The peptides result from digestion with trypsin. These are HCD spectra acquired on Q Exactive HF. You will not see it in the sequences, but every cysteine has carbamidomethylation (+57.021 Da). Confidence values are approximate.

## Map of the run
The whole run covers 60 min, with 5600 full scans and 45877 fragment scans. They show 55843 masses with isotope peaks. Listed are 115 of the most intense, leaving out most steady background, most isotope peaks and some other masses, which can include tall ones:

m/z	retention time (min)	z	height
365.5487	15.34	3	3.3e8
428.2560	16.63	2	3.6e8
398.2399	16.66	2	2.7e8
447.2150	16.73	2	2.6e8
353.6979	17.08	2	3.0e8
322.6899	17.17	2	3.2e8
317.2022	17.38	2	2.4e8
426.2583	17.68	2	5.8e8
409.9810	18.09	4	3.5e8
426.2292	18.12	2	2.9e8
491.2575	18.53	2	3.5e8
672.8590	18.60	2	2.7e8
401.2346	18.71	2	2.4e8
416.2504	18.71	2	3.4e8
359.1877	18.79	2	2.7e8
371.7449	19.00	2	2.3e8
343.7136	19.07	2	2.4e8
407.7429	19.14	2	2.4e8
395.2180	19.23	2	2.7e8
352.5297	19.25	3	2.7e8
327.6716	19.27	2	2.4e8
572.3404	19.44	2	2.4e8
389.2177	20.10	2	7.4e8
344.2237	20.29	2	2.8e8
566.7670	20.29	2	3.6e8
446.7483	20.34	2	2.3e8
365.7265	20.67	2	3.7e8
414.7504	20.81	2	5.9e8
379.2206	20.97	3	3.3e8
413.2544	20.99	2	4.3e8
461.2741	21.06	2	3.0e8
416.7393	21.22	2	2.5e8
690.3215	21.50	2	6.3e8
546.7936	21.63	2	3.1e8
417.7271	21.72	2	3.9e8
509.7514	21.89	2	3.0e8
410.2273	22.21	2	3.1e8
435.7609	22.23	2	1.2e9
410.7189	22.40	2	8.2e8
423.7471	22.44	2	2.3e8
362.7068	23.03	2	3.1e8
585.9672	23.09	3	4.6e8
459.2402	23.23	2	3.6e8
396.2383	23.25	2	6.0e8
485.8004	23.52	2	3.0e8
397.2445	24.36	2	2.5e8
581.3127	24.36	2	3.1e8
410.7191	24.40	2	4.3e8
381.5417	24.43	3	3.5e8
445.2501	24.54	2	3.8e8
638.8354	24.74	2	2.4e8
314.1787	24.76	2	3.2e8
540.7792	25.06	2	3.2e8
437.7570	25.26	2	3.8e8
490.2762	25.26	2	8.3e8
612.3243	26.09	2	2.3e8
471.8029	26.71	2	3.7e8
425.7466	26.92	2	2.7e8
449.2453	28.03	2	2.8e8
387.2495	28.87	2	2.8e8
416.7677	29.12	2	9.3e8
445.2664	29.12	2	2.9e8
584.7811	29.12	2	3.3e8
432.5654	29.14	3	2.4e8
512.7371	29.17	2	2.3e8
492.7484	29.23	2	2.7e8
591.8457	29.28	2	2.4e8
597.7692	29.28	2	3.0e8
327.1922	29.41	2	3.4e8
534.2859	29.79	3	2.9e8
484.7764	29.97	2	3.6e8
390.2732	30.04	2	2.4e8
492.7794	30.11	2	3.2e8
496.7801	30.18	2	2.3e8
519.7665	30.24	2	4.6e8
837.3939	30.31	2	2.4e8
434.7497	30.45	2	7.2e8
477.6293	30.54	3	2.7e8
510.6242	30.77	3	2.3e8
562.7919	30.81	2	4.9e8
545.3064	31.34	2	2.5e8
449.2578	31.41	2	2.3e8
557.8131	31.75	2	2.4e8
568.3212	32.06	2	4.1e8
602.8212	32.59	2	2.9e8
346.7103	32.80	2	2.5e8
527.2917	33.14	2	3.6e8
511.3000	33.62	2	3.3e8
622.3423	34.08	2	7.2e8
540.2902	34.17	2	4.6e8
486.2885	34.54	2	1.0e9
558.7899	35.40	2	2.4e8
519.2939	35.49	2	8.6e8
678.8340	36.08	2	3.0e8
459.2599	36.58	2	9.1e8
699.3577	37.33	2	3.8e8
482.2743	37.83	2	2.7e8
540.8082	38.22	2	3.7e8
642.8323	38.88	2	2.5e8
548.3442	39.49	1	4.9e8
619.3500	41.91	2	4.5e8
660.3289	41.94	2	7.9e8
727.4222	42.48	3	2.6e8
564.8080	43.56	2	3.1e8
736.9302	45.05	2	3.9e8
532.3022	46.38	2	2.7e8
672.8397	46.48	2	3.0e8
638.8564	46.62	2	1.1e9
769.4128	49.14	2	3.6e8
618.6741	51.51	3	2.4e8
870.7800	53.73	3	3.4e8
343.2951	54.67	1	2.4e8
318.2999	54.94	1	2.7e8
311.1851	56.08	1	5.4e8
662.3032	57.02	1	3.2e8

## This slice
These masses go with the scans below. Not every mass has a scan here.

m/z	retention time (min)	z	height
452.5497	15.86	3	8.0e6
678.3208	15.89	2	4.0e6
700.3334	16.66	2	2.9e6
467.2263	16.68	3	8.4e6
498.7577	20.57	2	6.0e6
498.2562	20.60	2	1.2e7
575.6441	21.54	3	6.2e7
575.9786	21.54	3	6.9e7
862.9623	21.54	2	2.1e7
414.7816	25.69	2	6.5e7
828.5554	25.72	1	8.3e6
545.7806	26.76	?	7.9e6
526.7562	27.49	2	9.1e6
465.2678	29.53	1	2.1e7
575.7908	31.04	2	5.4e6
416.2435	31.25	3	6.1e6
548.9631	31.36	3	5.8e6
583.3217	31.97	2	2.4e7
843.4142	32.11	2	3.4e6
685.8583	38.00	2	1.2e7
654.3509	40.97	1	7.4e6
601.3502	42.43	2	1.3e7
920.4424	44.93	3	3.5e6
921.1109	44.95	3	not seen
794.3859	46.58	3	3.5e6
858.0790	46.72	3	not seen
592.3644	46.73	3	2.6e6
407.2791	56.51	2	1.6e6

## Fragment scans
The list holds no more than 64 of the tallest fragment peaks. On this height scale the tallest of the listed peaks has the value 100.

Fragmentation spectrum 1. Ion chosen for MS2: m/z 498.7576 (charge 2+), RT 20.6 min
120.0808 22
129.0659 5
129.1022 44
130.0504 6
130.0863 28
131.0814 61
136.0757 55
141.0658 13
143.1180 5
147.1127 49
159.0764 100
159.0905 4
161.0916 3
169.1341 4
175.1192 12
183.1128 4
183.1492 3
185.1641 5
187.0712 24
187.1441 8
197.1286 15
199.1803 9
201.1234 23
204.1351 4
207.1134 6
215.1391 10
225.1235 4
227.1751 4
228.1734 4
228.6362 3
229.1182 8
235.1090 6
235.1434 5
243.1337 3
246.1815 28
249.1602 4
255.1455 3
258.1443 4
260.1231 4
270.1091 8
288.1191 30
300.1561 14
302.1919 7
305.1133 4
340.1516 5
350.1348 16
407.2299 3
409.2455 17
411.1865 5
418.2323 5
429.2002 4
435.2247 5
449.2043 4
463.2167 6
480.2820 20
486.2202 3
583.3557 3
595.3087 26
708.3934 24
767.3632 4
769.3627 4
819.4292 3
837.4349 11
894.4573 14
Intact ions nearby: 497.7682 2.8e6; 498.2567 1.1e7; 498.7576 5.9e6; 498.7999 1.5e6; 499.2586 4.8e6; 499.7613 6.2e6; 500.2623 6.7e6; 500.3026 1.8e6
Hits:
* TGEIDAYVK at M+1: 0.95
Explained peaks: 129.1022: y1-H2O, 130.0863: y1-NH3, 131.0814: a2, 136.0757: imm(Y), 141.0658: b2-H2O, 147.1127: y1, 159.0764: b2, 187.0712: int GE, 201.1234: int ID-CO, 207.1134: int AY-CO, 215.1391: int EI-CO, 225.1235: int EI-H2O, 229.1182: int ID, 235.1090: int AY, 243.1337: int EI, 246.1815: y2, 260.1231: a3, 270.1091: b3-H2O, 288.1191: b3, 300.1561: int GEI, 350.1348: int DAY, 409.2455: y3, 429.2002: int EIDA, 449.2043: int DAYV, 463.2167: int IDAY, 480.2820: y4, 595.3087: y5, 708.3934: y6, 819.4292: y7-H2O, 837.4349: y7, 894.4573: y8

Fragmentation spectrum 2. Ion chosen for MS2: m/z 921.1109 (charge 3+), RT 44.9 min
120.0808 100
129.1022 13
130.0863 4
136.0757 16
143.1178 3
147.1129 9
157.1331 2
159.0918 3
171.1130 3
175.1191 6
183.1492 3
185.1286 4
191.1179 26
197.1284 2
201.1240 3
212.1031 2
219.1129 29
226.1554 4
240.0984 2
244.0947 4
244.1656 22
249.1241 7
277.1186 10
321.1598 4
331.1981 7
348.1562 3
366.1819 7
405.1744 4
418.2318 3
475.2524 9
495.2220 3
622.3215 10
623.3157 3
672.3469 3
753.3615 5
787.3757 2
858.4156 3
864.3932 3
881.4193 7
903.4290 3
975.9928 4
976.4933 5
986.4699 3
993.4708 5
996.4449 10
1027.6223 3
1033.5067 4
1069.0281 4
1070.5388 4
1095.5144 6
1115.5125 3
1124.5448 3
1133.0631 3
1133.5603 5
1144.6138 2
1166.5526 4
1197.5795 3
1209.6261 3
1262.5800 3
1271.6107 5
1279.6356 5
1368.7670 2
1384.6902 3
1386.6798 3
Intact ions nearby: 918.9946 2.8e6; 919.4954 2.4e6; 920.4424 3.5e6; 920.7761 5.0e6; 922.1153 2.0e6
Hits:
* FAFEQADGVRPFDLAVDQMFGSSPK at M+2: 0.99
Explained peaks: 120.0808: imm(F), 129.1022: y1-H2O, 130.0863: y1-NH3, 143.1178: int AV-CO, 147.1129: y1, 157.1331: int LA-CO, 171.1130: int AV, 185.1286: int LA, 191.1179: a2, 219.1129: b2, 226.1554: y2-H2O, 244.0947: int DQ, 244.1656: y2, 249.1241: int FE-CO, 277.1186: int FE, 331.1981: y3, 348.1562: int AFE, 366.1819: b3, 405.1744: int FEQ, 418.2318: y4, 475.2524: y5, 495.2220: b4, 622.3215: y6, 753.3615: y7, 864.3932: y8-NH3, 881.4193: y8, 975.9928: y18 2+, 976.4933: y18 2+ isotope, 996.4449: y9, 1033.5067: y19 2+, 1069.0281: y20 2+, 1095.5144: y10, 1124.5448: y21-NH3 2+, 1133.0631: y21 2+, 1133.5603: y21 2+ isotope, 1166.5526: y11, 1197.5795: y22 2+, 1279.6356: y12

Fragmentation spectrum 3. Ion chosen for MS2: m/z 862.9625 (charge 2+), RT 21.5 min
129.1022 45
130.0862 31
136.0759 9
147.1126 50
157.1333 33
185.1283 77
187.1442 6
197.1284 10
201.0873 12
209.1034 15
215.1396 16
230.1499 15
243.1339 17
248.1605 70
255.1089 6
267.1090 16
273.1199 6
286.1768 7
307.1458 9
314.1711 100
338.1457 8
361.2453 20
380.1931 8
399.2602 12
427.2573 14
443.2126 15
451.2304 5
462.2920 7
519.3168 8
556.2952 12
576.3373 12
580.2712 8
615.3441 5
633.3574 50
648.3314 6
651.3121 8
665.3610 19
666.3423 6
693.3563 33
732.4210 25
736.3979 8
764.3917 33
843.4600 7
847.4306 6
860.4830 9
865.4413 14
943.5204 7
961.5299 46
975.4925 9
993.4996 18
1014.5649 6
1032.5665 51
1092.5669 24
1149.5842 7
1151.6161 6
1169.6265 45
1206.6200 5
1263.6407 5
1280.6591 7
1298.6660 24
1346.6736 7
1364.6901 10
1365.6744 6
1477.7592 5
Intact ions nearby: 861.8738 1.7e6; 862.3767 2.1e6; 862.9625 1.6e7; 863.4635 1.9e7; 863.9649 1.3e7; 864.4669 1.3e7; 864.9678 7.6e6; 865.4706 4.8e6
Hits:
* LAEIEHATQVGGGTLTK: 0.99
Explained peaks: 129.1022: y1-H2O, 130.0862: y1-NH3, 147.1126: y1, 157.1333: a2, 185.1283: b2, 187.1442: int TL-CO, 197.1284: int TL-H2O, 201.0873: int AE, 209.1034: int HA, 215.1396: int TL, 230.1499: y2-H2O, 243.1339: int EI, 248.1605: y2, 267.1090: int EH, 273.1199: int GGGT, 286.1768: a3, 314.1711: b3, 338.1457: int EHA, 361.2453: y3, 380.1931: int IEH, 399.2602: a4, 427.2573: b4, 443.2126: int AEIE, 451.2304: int IEHA, 462.2920: y4, 519.3168: y5, 556.2952: b5, 576.3373: y6, 615.3441: y7-H2O, 633.3574: y7, 665.3610: a6, 693.3563: b6, 732.4210: y8, 736.3979: a7, 764.3917: b7, 843.4600: y9-NH3, 847.4306: b8-H2O, 860.4830: y9, 865.4413: b8, 943.5204: y10-H2O, 961.5299: y10, 975.4925: b9-H2O, 993.4996: b9, 1014.5649: y11-H2O, 1032.5665: y11, 1092.5669: b10, 1149.5842: b11, 1151.6161: y12-H2O, 1169.6265: y12, 1206.6200: b12, 1263.6407: b13, 1280.6591: y13-H2O, 1298.6660: y13, 1346.6736: b14-H2O, 1364.6901: b14, 1477.7592: b15

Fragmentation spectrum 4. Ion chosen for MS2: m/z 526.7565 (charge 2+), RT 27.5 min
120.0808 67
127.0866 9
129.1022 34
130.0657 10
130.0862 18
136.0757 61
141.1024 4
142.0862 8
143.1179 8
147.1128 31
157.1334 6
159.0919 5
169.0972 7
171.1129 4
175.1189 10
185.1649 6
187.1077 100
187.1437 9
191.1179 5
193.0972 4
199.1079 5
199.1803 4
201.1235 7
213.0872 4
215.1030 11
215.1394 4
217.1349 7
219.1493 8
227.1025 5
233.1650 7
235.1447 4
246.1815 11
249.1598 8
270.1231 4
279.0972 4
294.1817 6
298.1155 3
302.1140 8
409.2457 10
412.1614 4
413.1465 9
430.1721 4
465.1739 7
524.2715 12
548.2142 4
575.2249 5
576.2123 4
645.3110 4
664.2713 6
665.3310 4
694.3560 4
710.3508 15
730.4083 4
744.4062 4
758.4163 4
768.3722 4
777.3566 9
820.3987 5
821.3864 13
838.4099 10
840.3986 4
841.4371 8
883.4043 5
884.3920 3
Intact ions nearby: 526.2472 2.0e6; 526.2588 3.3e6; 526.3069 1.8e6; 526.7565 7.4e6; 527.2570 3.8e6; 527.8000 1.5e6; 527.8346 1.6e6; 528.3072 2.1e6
Hits:
* DVQWDYVK: 0.99
Explained peaks: 129.1022: y1-H2O, 130.0862: y1-NH3, 136.0757: imm(Y), 147.1128: y1, 159.0919: imm(W), 187.1077: a2, 215.1030: b2, 246.1815: y2, 279.0972: int DY, 302.1140: int WD, 409.2457: y3, 430.1721: int QWD, 465.1739: int WDY, 524.2715: y4, 710.3508: y5, 820.3987: y6-H2O, 821.3864: y6-NH3, 838.4099: y6

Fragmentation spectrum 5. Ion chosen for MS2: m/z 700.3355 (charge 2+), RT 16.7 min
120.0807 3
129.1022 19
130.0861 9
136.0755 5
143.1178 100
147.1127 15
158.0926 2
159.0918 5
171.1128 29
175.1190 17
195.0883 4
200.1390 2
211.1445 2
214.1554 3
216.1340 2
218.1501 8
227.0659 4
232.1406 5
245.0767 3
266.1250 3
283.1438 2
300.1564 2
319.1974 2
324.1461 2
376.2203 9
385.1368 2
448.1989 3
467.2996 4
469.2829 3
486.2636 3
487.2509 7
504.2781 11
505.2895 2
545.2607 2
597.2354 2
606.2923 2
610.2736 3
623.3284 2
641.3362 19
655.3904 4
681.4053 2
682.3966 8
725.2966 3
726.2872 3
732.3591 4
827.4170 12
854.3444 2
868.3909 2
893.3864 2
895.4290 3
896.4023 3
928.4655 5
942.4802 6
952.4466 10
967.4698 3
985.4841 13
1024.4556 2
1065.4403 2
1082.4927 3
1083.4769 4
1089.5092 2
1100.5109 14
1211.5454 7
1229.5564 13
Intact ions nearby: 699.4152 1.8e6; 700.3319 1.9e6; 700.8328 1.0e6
Hits:
* GIEDGTWHQGTAK: 0.99
Explained peaks: 129.1022: y1-H2O, 130.0861: y1-NH3, 143.1178: a2, 147.1127: y1, 159.0918: imm(W), 171.1128: b2, 200.1390: y2-H2O, 218.1501: y2, 227.0659: int ED-H2O, 245.0767: int ED, 266.1250: int HQ, 300.1564: b3, 319.1974: y3, 324.1461: int WH, 376.2203: y4, 486.2636: y5-H2O, 487.2509: y5-NH3, 504.2781: y5, 623.3284: y6-H2O, 641.3362: y6, 827.4170: y7, 928.4655: y8, 967.4698: y9-H2O, 985.4841: y9, 1024.4556: b9, 1082.4927: y10-H2O, 1083.4769: y10-NH3, 1100.5109: y10, 1211.5454: y11-H2O, 1229.5564: y11

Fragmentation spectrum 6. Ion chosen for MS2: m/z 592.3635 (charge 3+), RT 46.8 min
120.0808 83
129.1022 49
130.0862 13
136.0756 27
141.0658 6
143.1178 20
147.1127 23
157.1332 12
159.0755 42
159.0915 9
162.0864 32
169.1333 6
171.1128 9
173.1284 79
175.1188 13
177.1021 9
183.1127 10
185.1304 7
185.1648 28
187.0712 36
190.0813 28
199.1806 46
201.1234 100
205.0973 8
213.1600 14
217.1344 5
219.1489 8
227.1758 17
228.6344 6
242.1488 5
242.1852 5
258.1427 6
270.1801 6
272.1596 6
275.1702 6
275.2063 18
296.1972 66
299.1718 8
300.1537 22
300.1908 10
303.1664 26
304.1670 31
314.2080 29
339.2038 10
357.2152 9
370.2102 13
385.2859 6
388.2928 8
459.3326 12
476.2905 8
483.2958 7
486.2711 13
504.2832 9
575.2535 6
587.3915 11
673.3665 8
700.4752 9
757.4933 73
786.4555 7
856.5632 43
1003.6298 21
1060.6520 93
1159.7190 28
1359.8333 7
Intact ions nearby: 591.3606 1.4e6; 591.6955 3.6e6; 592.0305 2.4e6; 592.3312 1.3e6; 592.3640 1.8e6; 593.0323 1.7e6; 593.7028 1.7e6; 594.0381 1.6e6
Hits:
* DAIISLVGFVGLQALKK at M+3: 0.99
Explained peaks: 120.0808: imm(F), 129.1022: y1-H2O, 130.0862: y1-NH3, 147.1127: y1, 159.0755: a2, 187.0712: b2, 270.1801: int LVG, 272.1596: a3, 275.2063: y2, 296.1972: int IIS-H2O, 299.1718: int GLQ, 300.1537: b3, 300.1908: int SLV, 304.1670: int VGF, 314.2080: int IIS, 357.2152: int SLVG, 370.2102: int GLQA, 388.2928: y3, 459.3326: y4, 587.3915: y5, 700.4752: y6, 757.4933: y7, 856.5632: y8, 1003.6298: y9, 1060.6520: y10, 1159.7190: y11, 1359.8333: y13

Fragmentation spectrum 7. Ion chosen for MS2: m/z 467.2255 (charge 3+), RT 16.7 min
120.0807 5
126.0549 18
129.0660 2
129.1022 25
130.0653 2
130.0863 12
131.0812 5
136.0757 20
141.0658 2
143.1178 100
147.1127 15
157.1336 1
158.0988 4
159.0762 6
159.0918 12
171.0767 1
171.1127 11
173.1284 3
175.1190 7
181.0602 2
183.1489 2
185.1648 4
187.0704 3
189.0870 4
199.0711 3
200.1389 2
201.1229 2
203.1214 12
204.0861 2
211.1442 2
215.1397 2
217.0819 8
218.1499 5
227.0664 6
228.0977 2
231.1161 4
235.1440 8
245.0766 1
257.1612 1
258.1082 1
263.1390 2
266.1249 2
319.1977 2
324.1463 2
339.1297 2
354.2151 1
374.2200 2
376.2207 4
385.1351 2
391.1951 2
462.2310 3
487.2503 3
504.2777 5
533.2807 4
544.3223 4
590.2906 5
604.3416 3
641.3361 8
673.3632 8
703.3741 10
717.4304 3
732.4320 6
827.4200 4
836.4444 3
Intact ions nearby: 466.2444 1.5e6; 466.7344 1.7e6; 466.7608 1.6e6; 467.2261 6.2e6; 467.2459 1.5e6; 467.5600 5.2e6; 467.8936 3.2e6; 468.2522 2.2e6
The same neutral mass as scan 5, in a different charge state and at about the same time. Recurring here: scan 5's b2, y1, y2, y3, y4, y5, y6 and y7.
Hits:
* GIEDGTWHQGTAK: 0.99
Explained peaks: 129.1022: y1-H2O, 130.0863: y1-NH3, 131.0812: int GT-CO, 141.0658: int GT-H2O, 143.1178: a2, 147.1127: y1, 159.0762: int GT, 159.0918: imm(W), 171.1127: b2, 200.1389: y2-H2O, 201.1229: y2-NH3, 217.0819: int ED-CO, 218.1499: y2, 227.0664: int ED-H2O, 245.0766: int ED, 266.1249: int HQ, 319.1977: y3, 324.1463: int WH, 376.2207: y4, 487.2503: y5-NH3, 504.2777: y5, 641.3361: y6, 827.4200: y7

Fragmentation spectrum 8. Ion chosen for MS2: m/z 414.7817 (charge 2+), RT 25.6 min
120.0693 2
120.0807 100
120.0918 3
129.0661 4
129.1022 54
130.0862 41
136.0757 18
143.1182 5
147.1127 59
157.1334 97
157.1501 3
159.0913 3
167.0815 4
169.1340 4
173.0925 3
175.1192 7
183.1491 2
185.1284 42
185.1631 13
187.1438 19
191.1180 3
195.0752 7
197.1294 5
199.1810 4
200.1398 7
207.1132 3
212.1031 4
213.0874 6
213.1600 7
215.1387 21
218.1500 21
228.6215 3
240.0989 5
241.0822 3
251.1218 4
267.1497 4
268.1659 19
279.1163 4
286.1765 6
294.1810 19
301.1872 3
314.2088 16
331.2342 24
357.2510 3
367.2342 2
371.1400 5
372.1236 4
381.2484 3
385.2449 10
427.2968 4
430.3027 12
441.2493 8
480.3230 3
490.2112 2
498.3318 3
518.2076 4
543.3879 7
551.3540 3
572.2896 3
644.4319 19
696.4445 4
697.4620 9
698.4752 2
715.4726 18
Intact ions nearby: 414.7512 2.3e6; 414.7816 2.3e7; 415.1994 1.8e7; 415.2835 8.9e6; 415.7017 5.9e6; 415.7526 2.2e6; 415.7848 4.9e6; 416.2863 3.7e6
Hits:
* IATLVLAK: 0.99
Explained peaks: 129.1022: y1-H2O, 130.0862: y1-NH3, 147.1127: y1, 157.1334: a2, 173.0925: int AT, 185.1284: b2, 185.1631: int LV-CO, 187.1438: int TL-CO, 197.1294: int TL-H2O, 200.1398: y2-H2O, 213.1600: int LV, 215.1387: int TL, 218.1500: y2, 268.1659: b3-H2O, 286.1765: b3, 314.2088: y3-NH3, 331.2342: y3, 381.2484: b4-H2O, 385.2449: int ATLV, 430.3027: y4, 480.3230: b5-H2O, 498.3318: b5, 543.3879: y5, 644.4319: y6, 697.4620: y7-H2O, 715.4726: y7

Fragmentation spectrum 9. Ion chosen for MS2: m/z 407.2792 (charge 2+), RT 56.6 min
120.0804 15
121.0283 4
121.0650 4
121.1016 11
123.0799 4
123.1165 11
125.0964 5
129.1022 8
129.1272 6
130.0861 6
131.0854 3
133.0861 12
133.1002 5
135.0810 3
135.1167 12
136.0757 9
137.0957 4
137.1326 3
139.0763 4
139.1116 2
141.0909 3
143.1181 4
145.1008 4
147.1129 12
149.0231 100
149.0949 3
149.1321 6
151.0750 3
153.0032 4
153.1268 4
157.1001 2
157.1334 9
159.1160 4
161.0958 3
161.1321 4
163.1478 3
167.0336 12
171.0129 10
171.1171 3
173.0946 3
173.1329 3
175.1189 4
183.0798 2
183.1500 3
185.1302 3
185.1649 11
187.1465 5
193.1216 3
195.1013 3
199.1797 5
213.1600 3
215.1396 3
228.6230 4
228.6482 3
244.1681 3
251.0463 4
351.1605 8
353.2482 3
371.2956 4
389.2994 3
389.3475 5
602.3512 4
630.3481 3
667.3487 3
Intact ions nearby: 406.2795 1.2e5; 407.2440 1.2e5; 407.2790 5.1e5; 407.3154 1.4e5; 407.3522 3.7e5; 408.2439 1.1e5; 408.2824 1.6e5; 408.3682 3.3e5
Hits: none found

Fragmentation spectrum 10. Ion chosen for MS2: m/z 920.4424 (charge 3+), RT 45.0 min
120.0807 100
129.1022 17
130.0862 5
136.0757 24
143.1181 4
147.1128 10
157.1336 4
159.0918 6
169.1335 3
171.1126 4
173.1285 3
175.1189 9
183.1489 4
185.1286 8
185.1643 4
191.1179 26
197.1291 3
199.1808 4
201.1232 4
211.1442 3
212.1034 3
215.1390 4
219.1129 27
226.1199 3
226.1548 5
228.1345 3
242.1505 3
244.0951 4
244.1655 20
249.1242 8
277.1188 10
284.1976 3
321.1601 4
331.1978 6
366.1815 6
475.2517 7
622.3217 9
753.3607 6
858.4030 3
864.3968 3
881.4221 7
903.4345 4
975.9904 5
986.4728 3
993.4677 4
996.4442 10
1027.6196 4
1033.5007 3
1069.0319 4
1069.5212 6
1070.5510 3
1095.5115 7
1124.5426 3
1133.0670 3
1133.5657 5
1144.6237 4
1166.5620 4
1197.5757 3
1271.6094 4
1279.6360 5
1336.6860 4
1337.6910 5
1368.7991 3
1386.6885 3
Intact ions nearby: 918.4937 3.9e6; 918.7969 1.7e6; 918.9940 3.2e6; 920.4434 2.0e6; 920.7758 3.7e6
Hits:
* FAFEQADGVRPFDLAVDQMFGSSPK: 0.99
Explained peaks: 120.0807: imm(F), 129.1022: y1-H2O, 130.0862: y1-NH3, 143.1181: int AV-CO, 147.1128: y1, 157.1336: int LA-CO, 171.1126: int AV, 185.1286: int LA, 191.1179: a2, 219.1129: b2, 226.1548: y2-H2O, 244.0951: int DQ, 244.1655: y2, 249.1242: int FE-CO, 277.1188: int FE, 284.1976: int LAV, 331.1978: y3, 366.1815: b3, 475.2517: y5, 622.3217: y6, 753.3607: y7, 864.3968: y8-NH3, 881.4221: y8, 975.9904: y18 2+, 996.4442: y9, 1033.5007: y19 2+, 1069.0319: y20 2+, 1095.5115: y10, 1124.5426: y21-NH3 2+, 1166.5620: y11, 1197.5757: y22 2+, 1279.6360: y12

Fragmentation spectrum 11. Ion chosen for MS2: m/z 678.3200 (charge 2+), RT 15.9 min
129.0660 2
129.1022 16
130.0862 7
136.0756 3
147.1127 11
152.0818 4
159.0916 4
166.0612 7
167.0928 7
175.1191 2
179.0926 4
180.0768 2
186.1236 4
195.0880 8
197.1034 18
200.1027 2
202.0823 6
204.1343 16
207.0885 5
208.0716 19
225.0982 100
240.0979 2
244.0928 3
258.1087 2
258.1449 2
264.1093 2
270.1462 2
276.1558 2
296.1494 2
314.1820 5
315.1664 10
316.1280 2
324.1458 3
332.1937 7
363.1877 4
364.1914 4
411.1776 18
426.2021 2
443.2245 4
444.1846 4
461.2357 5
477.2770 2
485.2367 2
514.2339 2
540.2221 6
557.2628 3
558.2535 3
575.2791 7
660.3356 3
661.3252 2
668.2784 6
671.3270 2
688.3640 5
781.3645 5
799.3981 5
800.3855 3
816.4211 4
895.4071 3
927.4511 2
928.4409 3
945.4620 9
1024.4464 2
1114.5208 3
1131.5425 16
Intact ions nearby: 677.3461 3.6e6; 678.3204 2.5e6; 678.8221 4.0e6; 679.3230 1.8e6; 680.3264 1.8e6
Hits:
* SHWEQLNEQGK: 0.99
Explained peaks: 129.1022: y1-H2O, 130.0862: y1-NH3, 147.1127: y1, 159.0916: imm(W), 186.1236: y2-H2O, 197.1034: a2, 204.1343: y2, 207.0885: b2-H2O, 225.0982: b2, 240.0979: int EQ-H2O, 244.0928: int NE, 258.1087: int EQ, 296.1494: int HW-CO, 314.1820: y3-H2O, 315.1664: y3-NH3, 316.1280: int WE, 324.1458: int HW, 332.1937: y3, 411.1776: b3, 443.2245: y4-H2O, 444.1846: int WEQ, 461.2357: y4, 485.2367: int EQLN, 540.2221: b4, 557.2628: y5-H2O, 558.2535: y5-NH3, 575.2791: y5, 668.2784: b5, 688.3640: y6, 781.3645: b6, 799.3981: y7-NH3, 816.4211: y7, 895.4071: b7, 927.4511: y8-H2O, 928.4409: y8-NH3, 945.4620: y8, 1024.4464: b8, 1114.5208: y9-NH3, 1131.5425: y9

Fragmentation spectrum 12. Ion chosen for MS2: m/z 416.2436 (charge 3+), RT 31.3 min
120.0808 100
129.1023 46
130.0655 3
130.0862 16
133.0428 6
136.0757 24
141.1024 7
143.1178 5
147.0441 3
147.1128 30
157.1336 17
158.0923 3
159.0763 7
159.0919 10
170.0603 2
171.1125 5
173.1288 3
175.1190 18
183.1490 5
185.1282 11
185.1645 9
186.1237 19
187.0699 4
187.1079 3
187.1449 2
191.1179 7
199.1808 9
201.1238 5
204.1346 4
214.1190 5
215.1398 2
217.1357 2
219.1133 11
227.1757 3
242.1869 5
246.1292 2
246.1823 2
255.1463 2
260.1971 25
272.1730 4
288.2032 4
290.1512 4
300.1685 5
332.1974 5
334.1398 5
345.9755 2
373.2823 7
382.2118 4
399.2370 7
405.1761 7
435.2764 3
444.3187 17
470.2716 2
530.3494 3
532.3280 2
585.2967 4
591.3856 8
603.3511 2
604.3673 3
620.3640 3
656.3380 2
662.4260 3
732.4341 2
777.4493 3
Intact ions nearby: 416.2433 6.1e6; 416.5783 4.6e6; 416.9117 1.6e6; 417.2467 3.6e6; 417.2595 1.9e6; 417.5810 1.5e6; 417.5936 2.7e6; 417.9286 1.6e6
Hits:
* GKNVADAFAILK: 0.99
Explained peaks: 120.0808: imm(F), 129.1023: y1-H2O, 130.0862: y1-NH3, 143.1178: int VA-CO, 147.1128: y1, 157.1336: int AI-CO, 159.0763: int AD-CO, 171.1125: int VA, 185.1282: int AI, 186.1237: b2, 187.0699: int AD, 187.1449: y3 2+, 191.1179: b4-H2O 2+, 199.1808: int IL-CO, 214.1190: int NV, 219.1133: int AF, 227.1757: int IL, 242.1869: y2-H2O, 260.1971: y2, 272.1730: a3, 290.1512: int AFA, 300.1685: b3, 332.1974: int FAI, 334.1398: int DAF, 373.2823: y3, 382.2118: b4-NH3, 399.2370: b4, 405.1761: int ADAF, 444.3187: y4, 470.2716: b5, 585.2967: b6, 591.3856: y5, 656.3380: b7, 662.4260: y6, 777.4493: y7

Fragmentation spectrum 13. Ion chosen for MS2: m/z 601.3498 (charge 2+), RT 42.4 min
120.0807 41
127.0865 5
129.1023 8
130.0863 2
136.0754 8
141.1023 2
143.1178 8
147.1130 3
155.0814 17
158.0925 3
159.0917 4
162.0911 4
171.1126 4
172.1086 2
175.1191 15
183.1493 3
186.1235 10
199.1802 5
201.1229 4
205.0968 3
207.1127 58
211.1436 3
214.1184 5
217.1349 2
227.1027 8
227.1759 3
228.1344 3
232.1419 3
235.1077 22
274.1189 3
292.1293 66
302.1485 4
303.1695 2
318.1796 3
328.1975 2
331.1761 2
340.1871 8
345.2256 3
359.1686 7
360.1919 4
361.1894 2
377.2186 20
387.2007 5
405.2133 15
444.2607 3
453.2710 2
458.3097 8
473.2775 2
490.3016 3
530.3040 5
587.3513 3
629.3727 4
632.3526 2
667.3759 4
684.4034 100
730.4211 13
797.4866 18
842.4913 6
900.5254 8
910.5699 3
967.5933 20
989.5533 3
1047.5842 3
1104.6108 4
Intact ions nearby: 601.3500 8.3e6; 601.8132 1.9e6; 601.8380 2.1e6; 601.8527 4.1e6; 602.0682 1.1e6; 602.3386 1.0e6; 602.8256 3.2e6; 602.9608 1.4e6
Hits:
* SFGLIPEIIGR: 0.99
Explained peaks: 120.0807: imm(F), 143.1178: int GL-CO, 158.0925: y1-NH3, 171.1126: int GL, 175.1191: y1, 183.1493: int IP-CO, 199.1802: int LI-CO, 205.0968: int FG, 207.1127: a2, 211.1436: int IP, 227.1027: int PE, 227.1759: int LI, 232.1419: y2, 235.1077: b2, 274.1189: b3-H2O, 292.1293: b3, 318.1796: int FGL, 328.1975: y3-NH3, 340.1871: int IPE, 345.2256: y3, 377.2186: a4, 387.2007: b4-H2O, 405.2133: b4, 453.2710: int LIPE, 458.3097: y4, 587.3513: y5, 667.3759: y6-NH3, 684.4034: y6, 797.4866: y7, 910.5699: y8, 967.5933: y9
Likely interfering peptide: NVFPIWTLGR (2+), giving 214.1184: b2, 361.1894: b3, 632.3526: y5, 842.4913: y7, 989.5533: y8

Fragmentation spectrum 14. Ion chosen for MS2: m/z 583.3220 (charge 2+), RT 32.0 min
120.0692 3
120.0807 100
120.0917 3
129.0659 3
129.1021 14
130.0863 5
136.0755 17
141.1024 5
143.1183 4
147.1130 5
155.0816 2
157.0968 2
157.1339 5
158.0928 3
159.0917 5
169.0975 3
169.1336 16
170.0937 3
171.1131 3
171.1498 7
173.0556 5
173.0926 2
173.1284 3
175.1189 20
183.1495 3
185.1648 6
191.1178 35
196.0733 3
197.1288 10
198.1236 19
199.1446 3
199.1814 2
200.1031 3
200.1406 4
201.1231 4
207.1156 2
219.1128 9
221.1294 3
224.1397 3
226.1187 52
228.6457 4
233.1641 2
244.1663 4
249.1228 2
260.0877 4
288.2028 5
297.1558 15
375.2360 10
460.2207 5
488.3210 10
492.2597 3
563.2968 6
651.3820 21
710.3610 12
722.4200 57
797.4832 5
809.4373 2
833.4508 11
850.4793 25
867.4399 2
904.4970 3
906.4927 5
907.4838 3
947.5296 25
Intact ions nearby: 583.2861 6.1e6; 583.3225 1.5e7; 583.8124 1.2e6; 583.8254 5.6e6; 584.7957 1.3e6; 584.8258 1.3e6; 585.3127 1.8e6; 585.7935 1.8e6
Hits:
* FAPQAYISLR: 0.99
Explained peaks: 120.0807: imm(F), 136.0755: imm(Y), 141.1024: int AP-CO, 158.0928: y1-NH3, 169.0975: int AP, 173.1284: int IS-CO, 175.1189: y1, 191.1178: a2, 198.1236: int PQ-CO, 200.1031: int QA, 201.1231: int IS, 219.1128: b2, 226.1187: int PQ, 288.2028: y2, 297.1558: int APQ, 375.2360: y3, 460.2207: int PQAY, 488.3210: y4, 651.3820: y5, 722.4200: y6, 833.4508: y7-NH3, 850.4793: y7, 947.5296: y8

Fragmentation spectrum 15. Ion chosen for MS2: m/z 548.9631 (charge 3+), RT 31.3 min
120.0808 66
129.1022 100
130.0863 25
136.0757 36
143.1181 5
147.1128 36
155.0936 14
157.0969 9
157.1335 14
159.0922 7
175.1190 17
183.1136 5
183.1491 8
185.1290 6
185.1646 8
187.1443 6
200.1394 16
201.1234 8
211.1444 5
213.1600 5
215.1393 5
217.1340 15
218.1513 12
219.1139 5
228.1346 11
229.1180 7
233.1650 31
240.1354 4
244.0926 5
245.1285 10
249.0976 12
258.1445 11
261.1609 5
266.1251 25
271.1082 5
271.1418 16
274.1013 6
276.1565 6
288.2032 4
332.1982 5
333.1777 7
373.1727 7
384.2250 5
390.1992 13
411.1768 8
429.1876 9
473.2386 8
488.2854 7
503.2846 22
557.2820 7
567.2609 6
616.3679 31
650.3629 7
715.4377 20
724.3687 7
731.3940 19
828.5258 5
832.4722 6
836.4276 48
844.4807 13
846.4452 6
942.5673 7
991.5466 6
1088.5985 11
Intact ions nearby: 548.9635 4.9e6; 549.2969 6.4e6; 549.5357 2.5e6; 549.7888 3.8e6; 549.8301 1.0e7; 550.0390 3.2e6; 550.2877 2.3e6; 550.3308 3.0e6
Hits:
* HQYKPFLDILNEK: 0.99
Explained peaks: 120.0808: imm(F), 129.1022: y1-H2O, 130.0863: y1-NH3, 136.0757: imm(Y), 147.1128: y1, 200.1394: int LN-CO, 201.1234: int LD-CO, 217.1340: int PF-CO, 228.1346: int LN, 229.1180: int LD, 233.1650: int FL-CO, 244.0926: int NE, 245.1285: int PF, 249.0976: b2-NH3, 258.1445: y2-H2O, 261.1609: int FL, 266.1251: b2, 276.1565: y2, 373.1727: y3-NH3, 390.1992: y3, 411.1768: b3-H2O, 429.1876: b3, 473.2386: int PFLD, 503.2846: y4, 557.2820: b4, 616.3679: y5, 731.3940: y6, 844.4807: y7, 991.5466: y8, 1088.5985: y9
Likely interfering peptide: GVNLVLAVDAK (2+), giving 157.0969: b2, 218.1513: y2, 271.1418: b3, 333.1777: y3, 384.2250: b4, 715.4377: y7, 942.5673: y9

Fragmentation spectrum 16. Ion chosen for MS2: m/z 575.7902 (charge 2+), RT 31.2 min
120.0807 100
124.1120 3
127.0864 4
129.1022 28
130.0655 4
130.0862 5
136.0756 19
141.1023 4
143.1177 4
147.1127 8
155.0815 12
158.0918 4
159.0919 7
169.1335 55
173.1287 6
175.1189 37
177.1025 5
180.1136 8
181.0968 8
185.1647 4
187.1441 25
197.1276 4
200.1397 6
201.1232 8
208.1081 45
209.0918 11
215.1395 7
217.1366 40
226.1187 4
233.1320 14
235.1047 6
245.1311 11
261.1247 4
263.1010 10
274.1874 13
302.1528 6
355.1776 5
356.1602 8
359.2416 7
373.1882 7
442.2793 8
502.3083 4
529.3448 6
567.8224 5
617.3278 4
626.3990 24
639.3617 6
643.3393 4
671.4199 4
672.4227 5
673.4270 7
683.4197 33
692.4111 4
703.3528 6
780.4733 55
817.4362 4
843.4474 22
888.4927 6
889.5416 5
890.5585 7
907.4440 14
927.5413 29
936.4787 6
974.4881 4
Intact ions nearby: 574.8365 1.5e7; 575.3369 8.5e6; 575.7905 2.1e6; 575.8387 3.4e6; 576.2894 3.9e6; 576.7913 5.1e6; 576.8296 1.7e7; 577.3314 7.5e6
Hits:
* FDASLDIDVR: 0.99
Explained peaks: 120.0807: imm(F), 158.0918: y1-NH3, 175.1189: y1, 235.1047: a2, 263.1010: b2, 274.1874: y2, 502.3083: y4, 617.3278: y5, 817.4362: y7, 888.4927: y8

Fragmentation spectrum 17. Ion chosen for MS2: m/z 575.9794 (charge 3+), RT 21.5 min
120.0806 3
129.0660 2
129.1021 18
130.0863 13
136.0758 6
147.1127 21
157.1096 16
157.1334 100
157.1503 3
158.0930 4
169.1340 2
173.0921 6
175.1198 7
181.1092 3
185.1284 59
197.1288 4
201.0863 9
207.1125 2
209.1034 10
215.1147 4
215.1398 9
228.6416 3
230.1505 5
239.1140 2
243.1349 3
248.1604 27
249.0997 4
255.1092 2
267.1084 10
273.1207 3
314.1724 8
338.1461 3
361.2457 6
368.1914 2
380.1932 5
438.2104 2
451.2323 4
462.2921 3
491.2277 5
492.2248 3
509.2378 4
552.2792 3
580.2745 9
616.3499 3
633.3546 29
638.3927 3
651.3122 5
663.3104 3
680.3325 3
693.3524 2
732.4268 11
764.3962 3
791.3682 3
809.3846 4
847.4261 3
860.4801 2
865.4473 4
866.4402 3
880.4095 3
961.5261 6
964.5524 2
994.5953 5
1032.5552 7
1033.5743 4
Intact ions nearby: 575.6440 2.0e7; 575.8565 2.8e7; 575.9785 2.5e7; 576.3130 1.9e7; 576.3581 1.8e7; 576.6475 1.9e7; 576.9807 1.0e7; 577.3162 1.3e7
Hits:
* LAEIEHATQVGGGTLTK at M+1: 0.99
Explained peaks: 129.1021: y1-H2O, 130.0863: y1-NH3, 147.1127: y1, 157.1334: a2, 173.0921: int AT, 181.1092: int HA-CO, 185.1284: b2, 197.1288: int TL-H2O, 201.0863: int AE, 209.1034: int HA, 215.1398: int TL, 230.1505: y2-H2O, 239.1140: int EH-CO, 243.1349: int EI, 248.1604: y2, 249.0997: int EH-H2O, 267.1084: int EH, 273.1207: int GGGT, 314.1724: b3, 338.1461: int EHA, 361.2457: y3, 380.1932: int IEH, 438.2104: int HATQ, 451.2323: int IEHA, 462.2921: y4, 509.2378: int EIEH, 633.3546: y7, 693.3524: b6, 732.4268: y8, 764.3962: b7, 847.4261: b8-H2O, 860.4801: y9, 865.4473: b8, 961.5261: y10, 1032.5552: y11

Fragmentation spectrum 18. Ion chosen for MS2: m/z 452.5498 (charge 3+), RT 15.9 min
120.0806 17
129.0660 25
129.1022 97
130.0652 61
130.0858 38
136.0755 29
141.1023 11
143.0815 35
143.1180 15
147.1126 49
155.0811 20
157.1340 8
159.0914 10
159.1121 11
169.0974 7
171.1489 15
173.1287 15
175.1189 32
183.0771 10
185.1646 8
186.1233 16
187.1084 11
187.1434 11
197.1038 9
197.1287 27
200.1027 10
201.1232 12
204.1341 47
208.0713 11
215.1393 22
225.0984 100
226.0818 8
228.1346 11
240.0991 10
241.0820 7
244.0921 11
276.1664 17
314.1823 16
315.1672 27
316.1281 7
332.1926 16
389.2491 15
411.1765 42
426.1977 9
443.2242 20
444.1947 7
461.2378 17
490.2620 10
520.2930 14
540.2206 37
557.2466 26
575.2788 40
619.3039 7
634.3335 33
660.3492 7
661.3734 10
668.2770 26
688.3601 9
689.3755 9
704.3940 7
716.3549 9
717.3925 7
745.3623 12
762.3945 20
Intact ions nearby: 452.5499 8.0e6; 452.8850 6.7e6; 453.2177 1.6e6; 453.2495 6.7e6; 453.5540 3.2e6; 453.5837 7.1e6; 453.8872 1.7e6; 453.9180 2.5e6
Same neutral mass as scan 11, at another charge and at about the same time. Recurring here: scan 11's b4, b5, y1, y2, y3, y4, y5 and y6.
Hits:
* SHWEQLNEQGK: 0.99
Explained peaks: 129.1022: y1-H2O, 130.0858: y1-NH3, 147.1126: y1, 159.0914: imm(W), 186.1233: y2-H2O, 187.1084: y2-NH3, 197.1038: a2, 204.1341: y2, 225.0984: b2, 314.1823: y3-H2O, 315.1672: y3-NH3, 332.1926: y3, 411.1765: b3, 443.2242: y4-H2O, 461.2378: y4, 540.2206: b4, 575.2788: y5, 668.2770: b5, 688.3601: y6

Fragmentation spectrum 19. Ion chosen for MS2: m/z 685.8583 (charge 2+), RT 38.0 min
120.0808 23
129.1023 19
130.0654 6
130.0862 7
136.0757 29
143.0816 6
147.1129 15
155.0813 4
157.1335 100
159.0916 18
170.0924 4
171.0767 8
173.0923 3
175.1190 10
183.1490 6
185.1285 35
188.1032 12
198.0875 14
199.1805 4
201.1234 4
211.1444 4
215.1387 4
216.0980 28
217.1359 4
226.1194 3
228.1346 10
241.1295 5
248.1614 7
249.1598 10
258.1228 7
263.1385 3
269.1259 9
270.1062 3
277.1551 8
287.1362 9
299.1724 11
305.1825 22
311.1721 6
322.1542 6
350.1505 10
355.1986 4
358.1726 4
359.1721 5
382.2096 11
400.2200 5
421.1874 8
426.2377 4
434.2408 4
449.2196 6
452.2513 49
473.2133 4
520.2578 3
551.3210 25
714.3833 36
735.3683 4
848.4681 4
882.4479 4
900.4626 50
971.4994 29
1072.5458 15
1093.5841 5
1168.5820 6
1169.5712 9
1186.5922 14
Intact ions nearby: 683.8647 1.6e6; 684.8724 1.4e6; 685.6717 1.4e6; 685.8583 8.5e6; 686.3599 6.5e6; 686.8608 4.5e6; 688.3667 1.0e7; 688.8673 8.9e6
Hits:
* ALNTAWYVFGTK: 0.99
Explained peaks: 120.0808: imm(F), 129.1023: y1-H2O, 130.0862: y1-NH3, 136.0757: imm(Y), 147.1129: y1, 155.0813: int TA-H2O, 157.1335: a2, 159.0916: imm(W), 173.0923: int TA, 185.1285: b2, 188.1032: int NT-CO, 198.0875: int NT-H2O, 216.0980: int NT, 228.1346: int LN, 248.1614: y2, 258.1228: int AW, 263.1385: int YV, 269.1259: int NTA-H2O, 287.1362: int NTA, 299.1724: b3, 305.1825: y3, 322.1542: int WY-CO, 350.1505: int WY, 359.1721: int TAW, 382.2096: b4-H2O, 400.2200: b4, 421.1874: int AWY, 434.2408: y4-H2O, 449.2196: int WYV, 452.2513: y4, 473.2133: int NTAW, 520.2578: int AWYV, 551.3210: y5, 714.3833: y6, 882.4479: y7-H2O, 900.4626: y7, 971.4994: y8, 1072.5458: y9, 1168.5820: y10-H2O, 1169.5712: y10-NH3, 1186.5922: y10

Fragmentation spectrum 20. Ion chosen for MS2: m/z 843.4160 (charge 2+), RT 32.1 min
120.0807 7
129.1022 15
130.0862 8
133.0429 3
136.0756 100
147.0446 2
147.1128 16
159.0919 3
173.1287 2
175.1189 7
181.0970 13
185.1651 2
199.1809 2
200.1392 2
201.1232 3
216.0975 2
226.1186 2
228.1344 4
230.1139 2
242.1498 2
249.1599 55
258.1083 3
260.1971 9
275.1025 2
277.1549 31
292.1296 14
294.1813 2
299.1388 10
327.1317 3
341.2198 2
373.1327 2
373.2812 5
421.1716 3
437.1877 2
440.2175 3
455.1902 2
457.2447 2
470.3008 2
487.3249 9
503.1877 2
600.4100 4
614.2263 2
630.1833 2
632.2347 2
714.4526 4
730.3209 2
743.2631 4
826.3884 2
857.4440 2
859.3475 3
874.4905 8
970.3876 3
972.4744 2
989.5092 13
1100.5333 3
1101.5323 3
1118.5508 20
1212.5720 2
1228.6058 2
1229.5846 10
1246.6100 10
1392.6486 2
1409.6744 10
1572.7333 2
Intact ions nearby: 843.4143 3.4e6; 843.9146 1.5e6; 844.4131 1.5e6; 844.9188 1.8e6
Hits:
* IYYQEDCNLNLLK: 0.99
Explained peaks: 129.1022: y1-H2O, 130.0862: y1-NH3, 133.0429: imm(C(cam)), 136.0756: imm(Y), 147.1128: y1, 200.1392: int NL-CO, 228.1344: int NL, 230.1139: int QE-CO, 249.1599: a2, 258.1083: int QE, 260.1971: y2, 277.1549: b2, 292.1296: int YQ, 299.1388: int YY-CO, 327.1317: int YY, 341.2198: int LNL, 373.1327: int QED, 373.2812: y3, 421.1716: int YQE, 440.2175: b3, 455.1902: int YYQ, 470.3008: y4-NH3, 487.3249: y4, 600.4100: y5, 714.4526: y6, 874.4905: y7, 972.4744: y8-NH3, 989.5092: y8, 1100.5333: y9-H2O, 1101.5323: y9-NH3, 1118.5508: y9, 1228.6058: y10-H2O, 1229.5846: y10-NH3, 1246.6100: y10, 1392.6486: y11-NH3, 1409.6744: y11, 1572.7333: y12

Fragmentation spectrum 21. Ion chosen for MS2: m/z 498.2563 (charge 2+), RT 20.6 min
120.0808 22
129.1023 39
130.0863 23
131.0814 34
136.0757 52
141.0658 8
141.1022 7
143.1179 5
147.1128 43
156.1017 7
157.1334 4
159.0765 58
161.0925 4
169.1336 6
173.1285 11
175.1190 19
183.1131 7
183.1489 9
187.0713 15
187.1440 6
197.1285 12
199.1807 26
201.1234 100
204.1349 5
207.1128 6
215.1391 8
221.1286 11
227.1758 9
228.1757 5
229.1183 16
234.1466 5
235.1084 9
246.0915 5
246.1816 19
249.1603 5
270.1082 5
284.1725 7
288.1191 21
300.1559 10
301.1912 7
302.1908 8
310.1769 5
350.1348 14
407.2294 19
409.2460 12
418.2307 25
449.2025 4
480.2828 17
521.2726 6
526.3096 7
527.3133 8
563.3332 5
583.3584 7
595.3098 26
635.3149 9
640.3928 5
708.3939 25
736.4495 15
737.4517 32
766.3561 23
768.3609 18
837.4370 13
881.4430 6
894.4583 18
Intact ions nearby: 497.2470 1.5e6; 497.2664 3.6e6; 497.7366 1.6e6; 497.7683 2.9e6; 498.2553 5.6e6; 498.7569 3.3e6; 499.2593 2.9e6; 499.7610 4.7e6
Hits:
* TGEIDAYVK: 0.65
* TGELDAYVK: 0.30
I/L variants: identical fragment masses.
Explained peaks, taking the likeliest candidate: 129.1023: y1-H2O, 130.0863: y1-NH3, 131.0814: a2, 136.0757: imm(Y), 141.0658: b2-H2O, 147.1128: y1, 159.0765: b2, 246.1816: y2, 270.1082: b3-H2O, 288.1191: b3, 300.1559: int GEI, 350.1348: int DAY, 409.2460: y3, 449.2025: int DAYV, 480.2828: y4, 595.3098: y5, 708.3939: y6, 837.4370: y7, 894.4583: y8

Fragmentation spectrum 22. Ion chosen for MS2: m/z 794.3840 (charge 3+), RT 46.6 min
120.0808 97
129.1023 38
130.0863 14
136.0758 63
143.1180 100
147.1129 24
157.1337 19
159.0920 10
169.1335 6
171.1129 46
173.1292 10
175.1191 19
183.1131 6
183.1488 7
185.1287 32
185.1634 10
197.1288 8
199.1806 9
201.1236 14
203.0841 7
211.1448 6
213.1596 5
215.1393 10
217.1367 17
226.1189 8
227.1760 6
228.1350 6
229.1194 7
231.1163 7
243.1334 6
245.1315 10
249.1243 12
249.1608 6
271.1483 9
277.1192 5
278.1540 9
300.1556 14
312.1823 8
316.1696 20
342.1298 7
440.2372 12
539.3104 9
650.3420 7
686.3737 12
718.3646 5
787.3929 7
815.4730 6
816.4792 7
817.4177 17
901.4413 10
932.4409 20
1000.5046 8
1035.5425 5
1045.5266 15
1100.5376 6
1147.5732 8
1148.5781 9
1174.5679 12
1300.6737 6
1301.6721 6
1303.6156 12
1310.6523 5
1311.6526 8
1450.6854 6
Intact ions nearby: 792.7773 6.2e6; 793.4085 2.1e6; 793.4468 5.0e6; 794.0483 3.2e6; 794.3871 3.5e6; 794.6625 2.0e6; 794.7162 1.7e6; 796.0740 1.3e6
Hits:
* IAMLLDEGSFEELDMFVQHR at M+1: 0.99
Explained peaks: 120.0808: imm(F), 157.1337: a2, 175.1191: y1, 185.1287: b2, 312.1823: y2, 316.1696: b3, 440.2372: y3, 539.3104: y4, 686.3737: y5, 817.4177: y6, 932.4409: y7, 1045.5266: y8, 1174.5679: y9, 1303.6156: y10, 1450.6854: y11

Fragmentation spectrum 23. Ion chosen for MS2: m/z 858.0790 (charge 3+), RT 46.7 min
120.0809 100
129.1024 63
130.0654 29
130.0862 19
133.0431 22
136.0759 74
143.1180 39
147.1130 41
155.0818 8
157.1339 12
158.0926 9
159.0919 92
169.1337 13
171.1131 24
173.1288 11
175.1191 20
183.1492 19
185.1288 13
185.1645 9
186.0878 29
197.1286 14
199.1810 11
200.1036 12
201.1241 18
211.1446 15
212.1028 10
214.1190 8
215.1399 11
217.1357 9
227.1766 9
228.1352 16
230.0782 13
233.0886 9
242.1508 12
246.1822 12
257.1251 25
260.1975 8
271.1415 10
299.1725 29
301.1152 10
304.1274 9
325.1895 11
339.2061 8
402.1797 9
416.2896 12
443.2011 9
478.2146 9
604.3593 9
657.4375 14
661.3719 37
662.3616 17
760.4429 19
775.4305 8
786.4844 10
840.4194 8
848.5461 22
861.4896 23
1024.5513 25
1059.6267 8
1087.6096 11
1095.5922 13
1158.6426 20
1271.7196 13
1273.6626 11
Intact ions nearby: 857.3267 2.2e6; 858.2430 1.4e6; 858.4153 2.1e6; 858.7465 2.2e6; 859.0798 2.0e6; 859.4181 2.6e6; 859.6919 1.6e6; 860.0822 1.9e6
Hits:
* GIQPICFENACWAYTVGAAMAIK at M+1: 0.90
Explained peaks: 120.0809: imm(F), 129.1024: y1-H2O, 130.0862: y1-NH3, 133.0431: imm(C(cam)), 136.0759: imm(Y), 143.1180: a2, 147.1130: y1, 157.1339: int AI-CO, 158.0926: int NA-CO, 159.0919: imm(W), 171.1131: b2, 173.1288: int TV-CO, 183.1492: int PI-CO, 185.1288: int AI, 186.0878: int NA, 200.1036: int GAA, 201.1241: int TV, 211.1446: int PI, 228.1352: int VGA, 242.1508: int IQ, 260.1975: y2, 299.1725: b3, 339.2061: int IQP, 661.3719: y7, 760.4429: y8, 861.4896: y9, 1024.5513: y10, 1095.5922: y11

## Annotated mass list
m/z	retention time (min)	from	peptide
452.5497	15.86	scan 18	SHWEQLNEQGK
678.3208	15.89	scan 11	SHWEQLNEQGK
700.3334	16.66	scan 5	GIEDGTWHQGTAK
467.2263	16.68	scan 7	GIEDGTWHQGTAK
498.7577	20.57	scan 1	TGEIDAYVK at M+1
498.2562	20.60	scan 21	TGEIDAYVK (I or L uncertain)
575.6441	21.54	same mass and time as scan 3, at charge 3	LAEIEHATQVGGGTLTK
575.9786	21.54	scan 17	LAEIEHATQVGGGTLTK at M+1
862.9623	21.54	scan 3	LAEIEHATQVGGGTLTK
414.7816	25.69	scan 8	IATLVLAK
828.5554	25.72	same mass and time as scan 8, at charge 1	IATLVLAK
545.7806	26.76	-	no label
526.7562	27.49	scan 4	DVQWDYVK
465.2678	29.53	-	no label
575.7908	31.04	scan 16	FDASLDIDVR
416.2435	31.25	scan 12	GKNVADAFAILK
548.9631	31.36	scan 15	HQYKPFLDILNEK
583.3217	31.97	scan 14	FAPQAYISLR
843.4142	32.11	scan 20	IYYQEDCNLNLLK
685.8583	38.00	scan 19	ALNTAWYVFGTK
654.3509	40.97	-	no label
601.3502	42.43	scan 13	SFGLIPEIIGR
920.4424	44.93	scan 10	FAFEQADGVRPFDLAVDQMFGSSPK
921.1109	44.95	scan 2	FAFEQADGVRPFDLAVDQMFGSSPK at M+2
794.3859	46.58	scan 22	IAMLLDEGSFEELDMFVQHR at M+1
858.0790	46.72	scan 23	GIQPICFENACWAYTVGAAMAIK at M+1
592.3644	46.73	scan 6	DAIISLVGFVGLQALKK at M+3
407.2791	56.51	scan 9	no label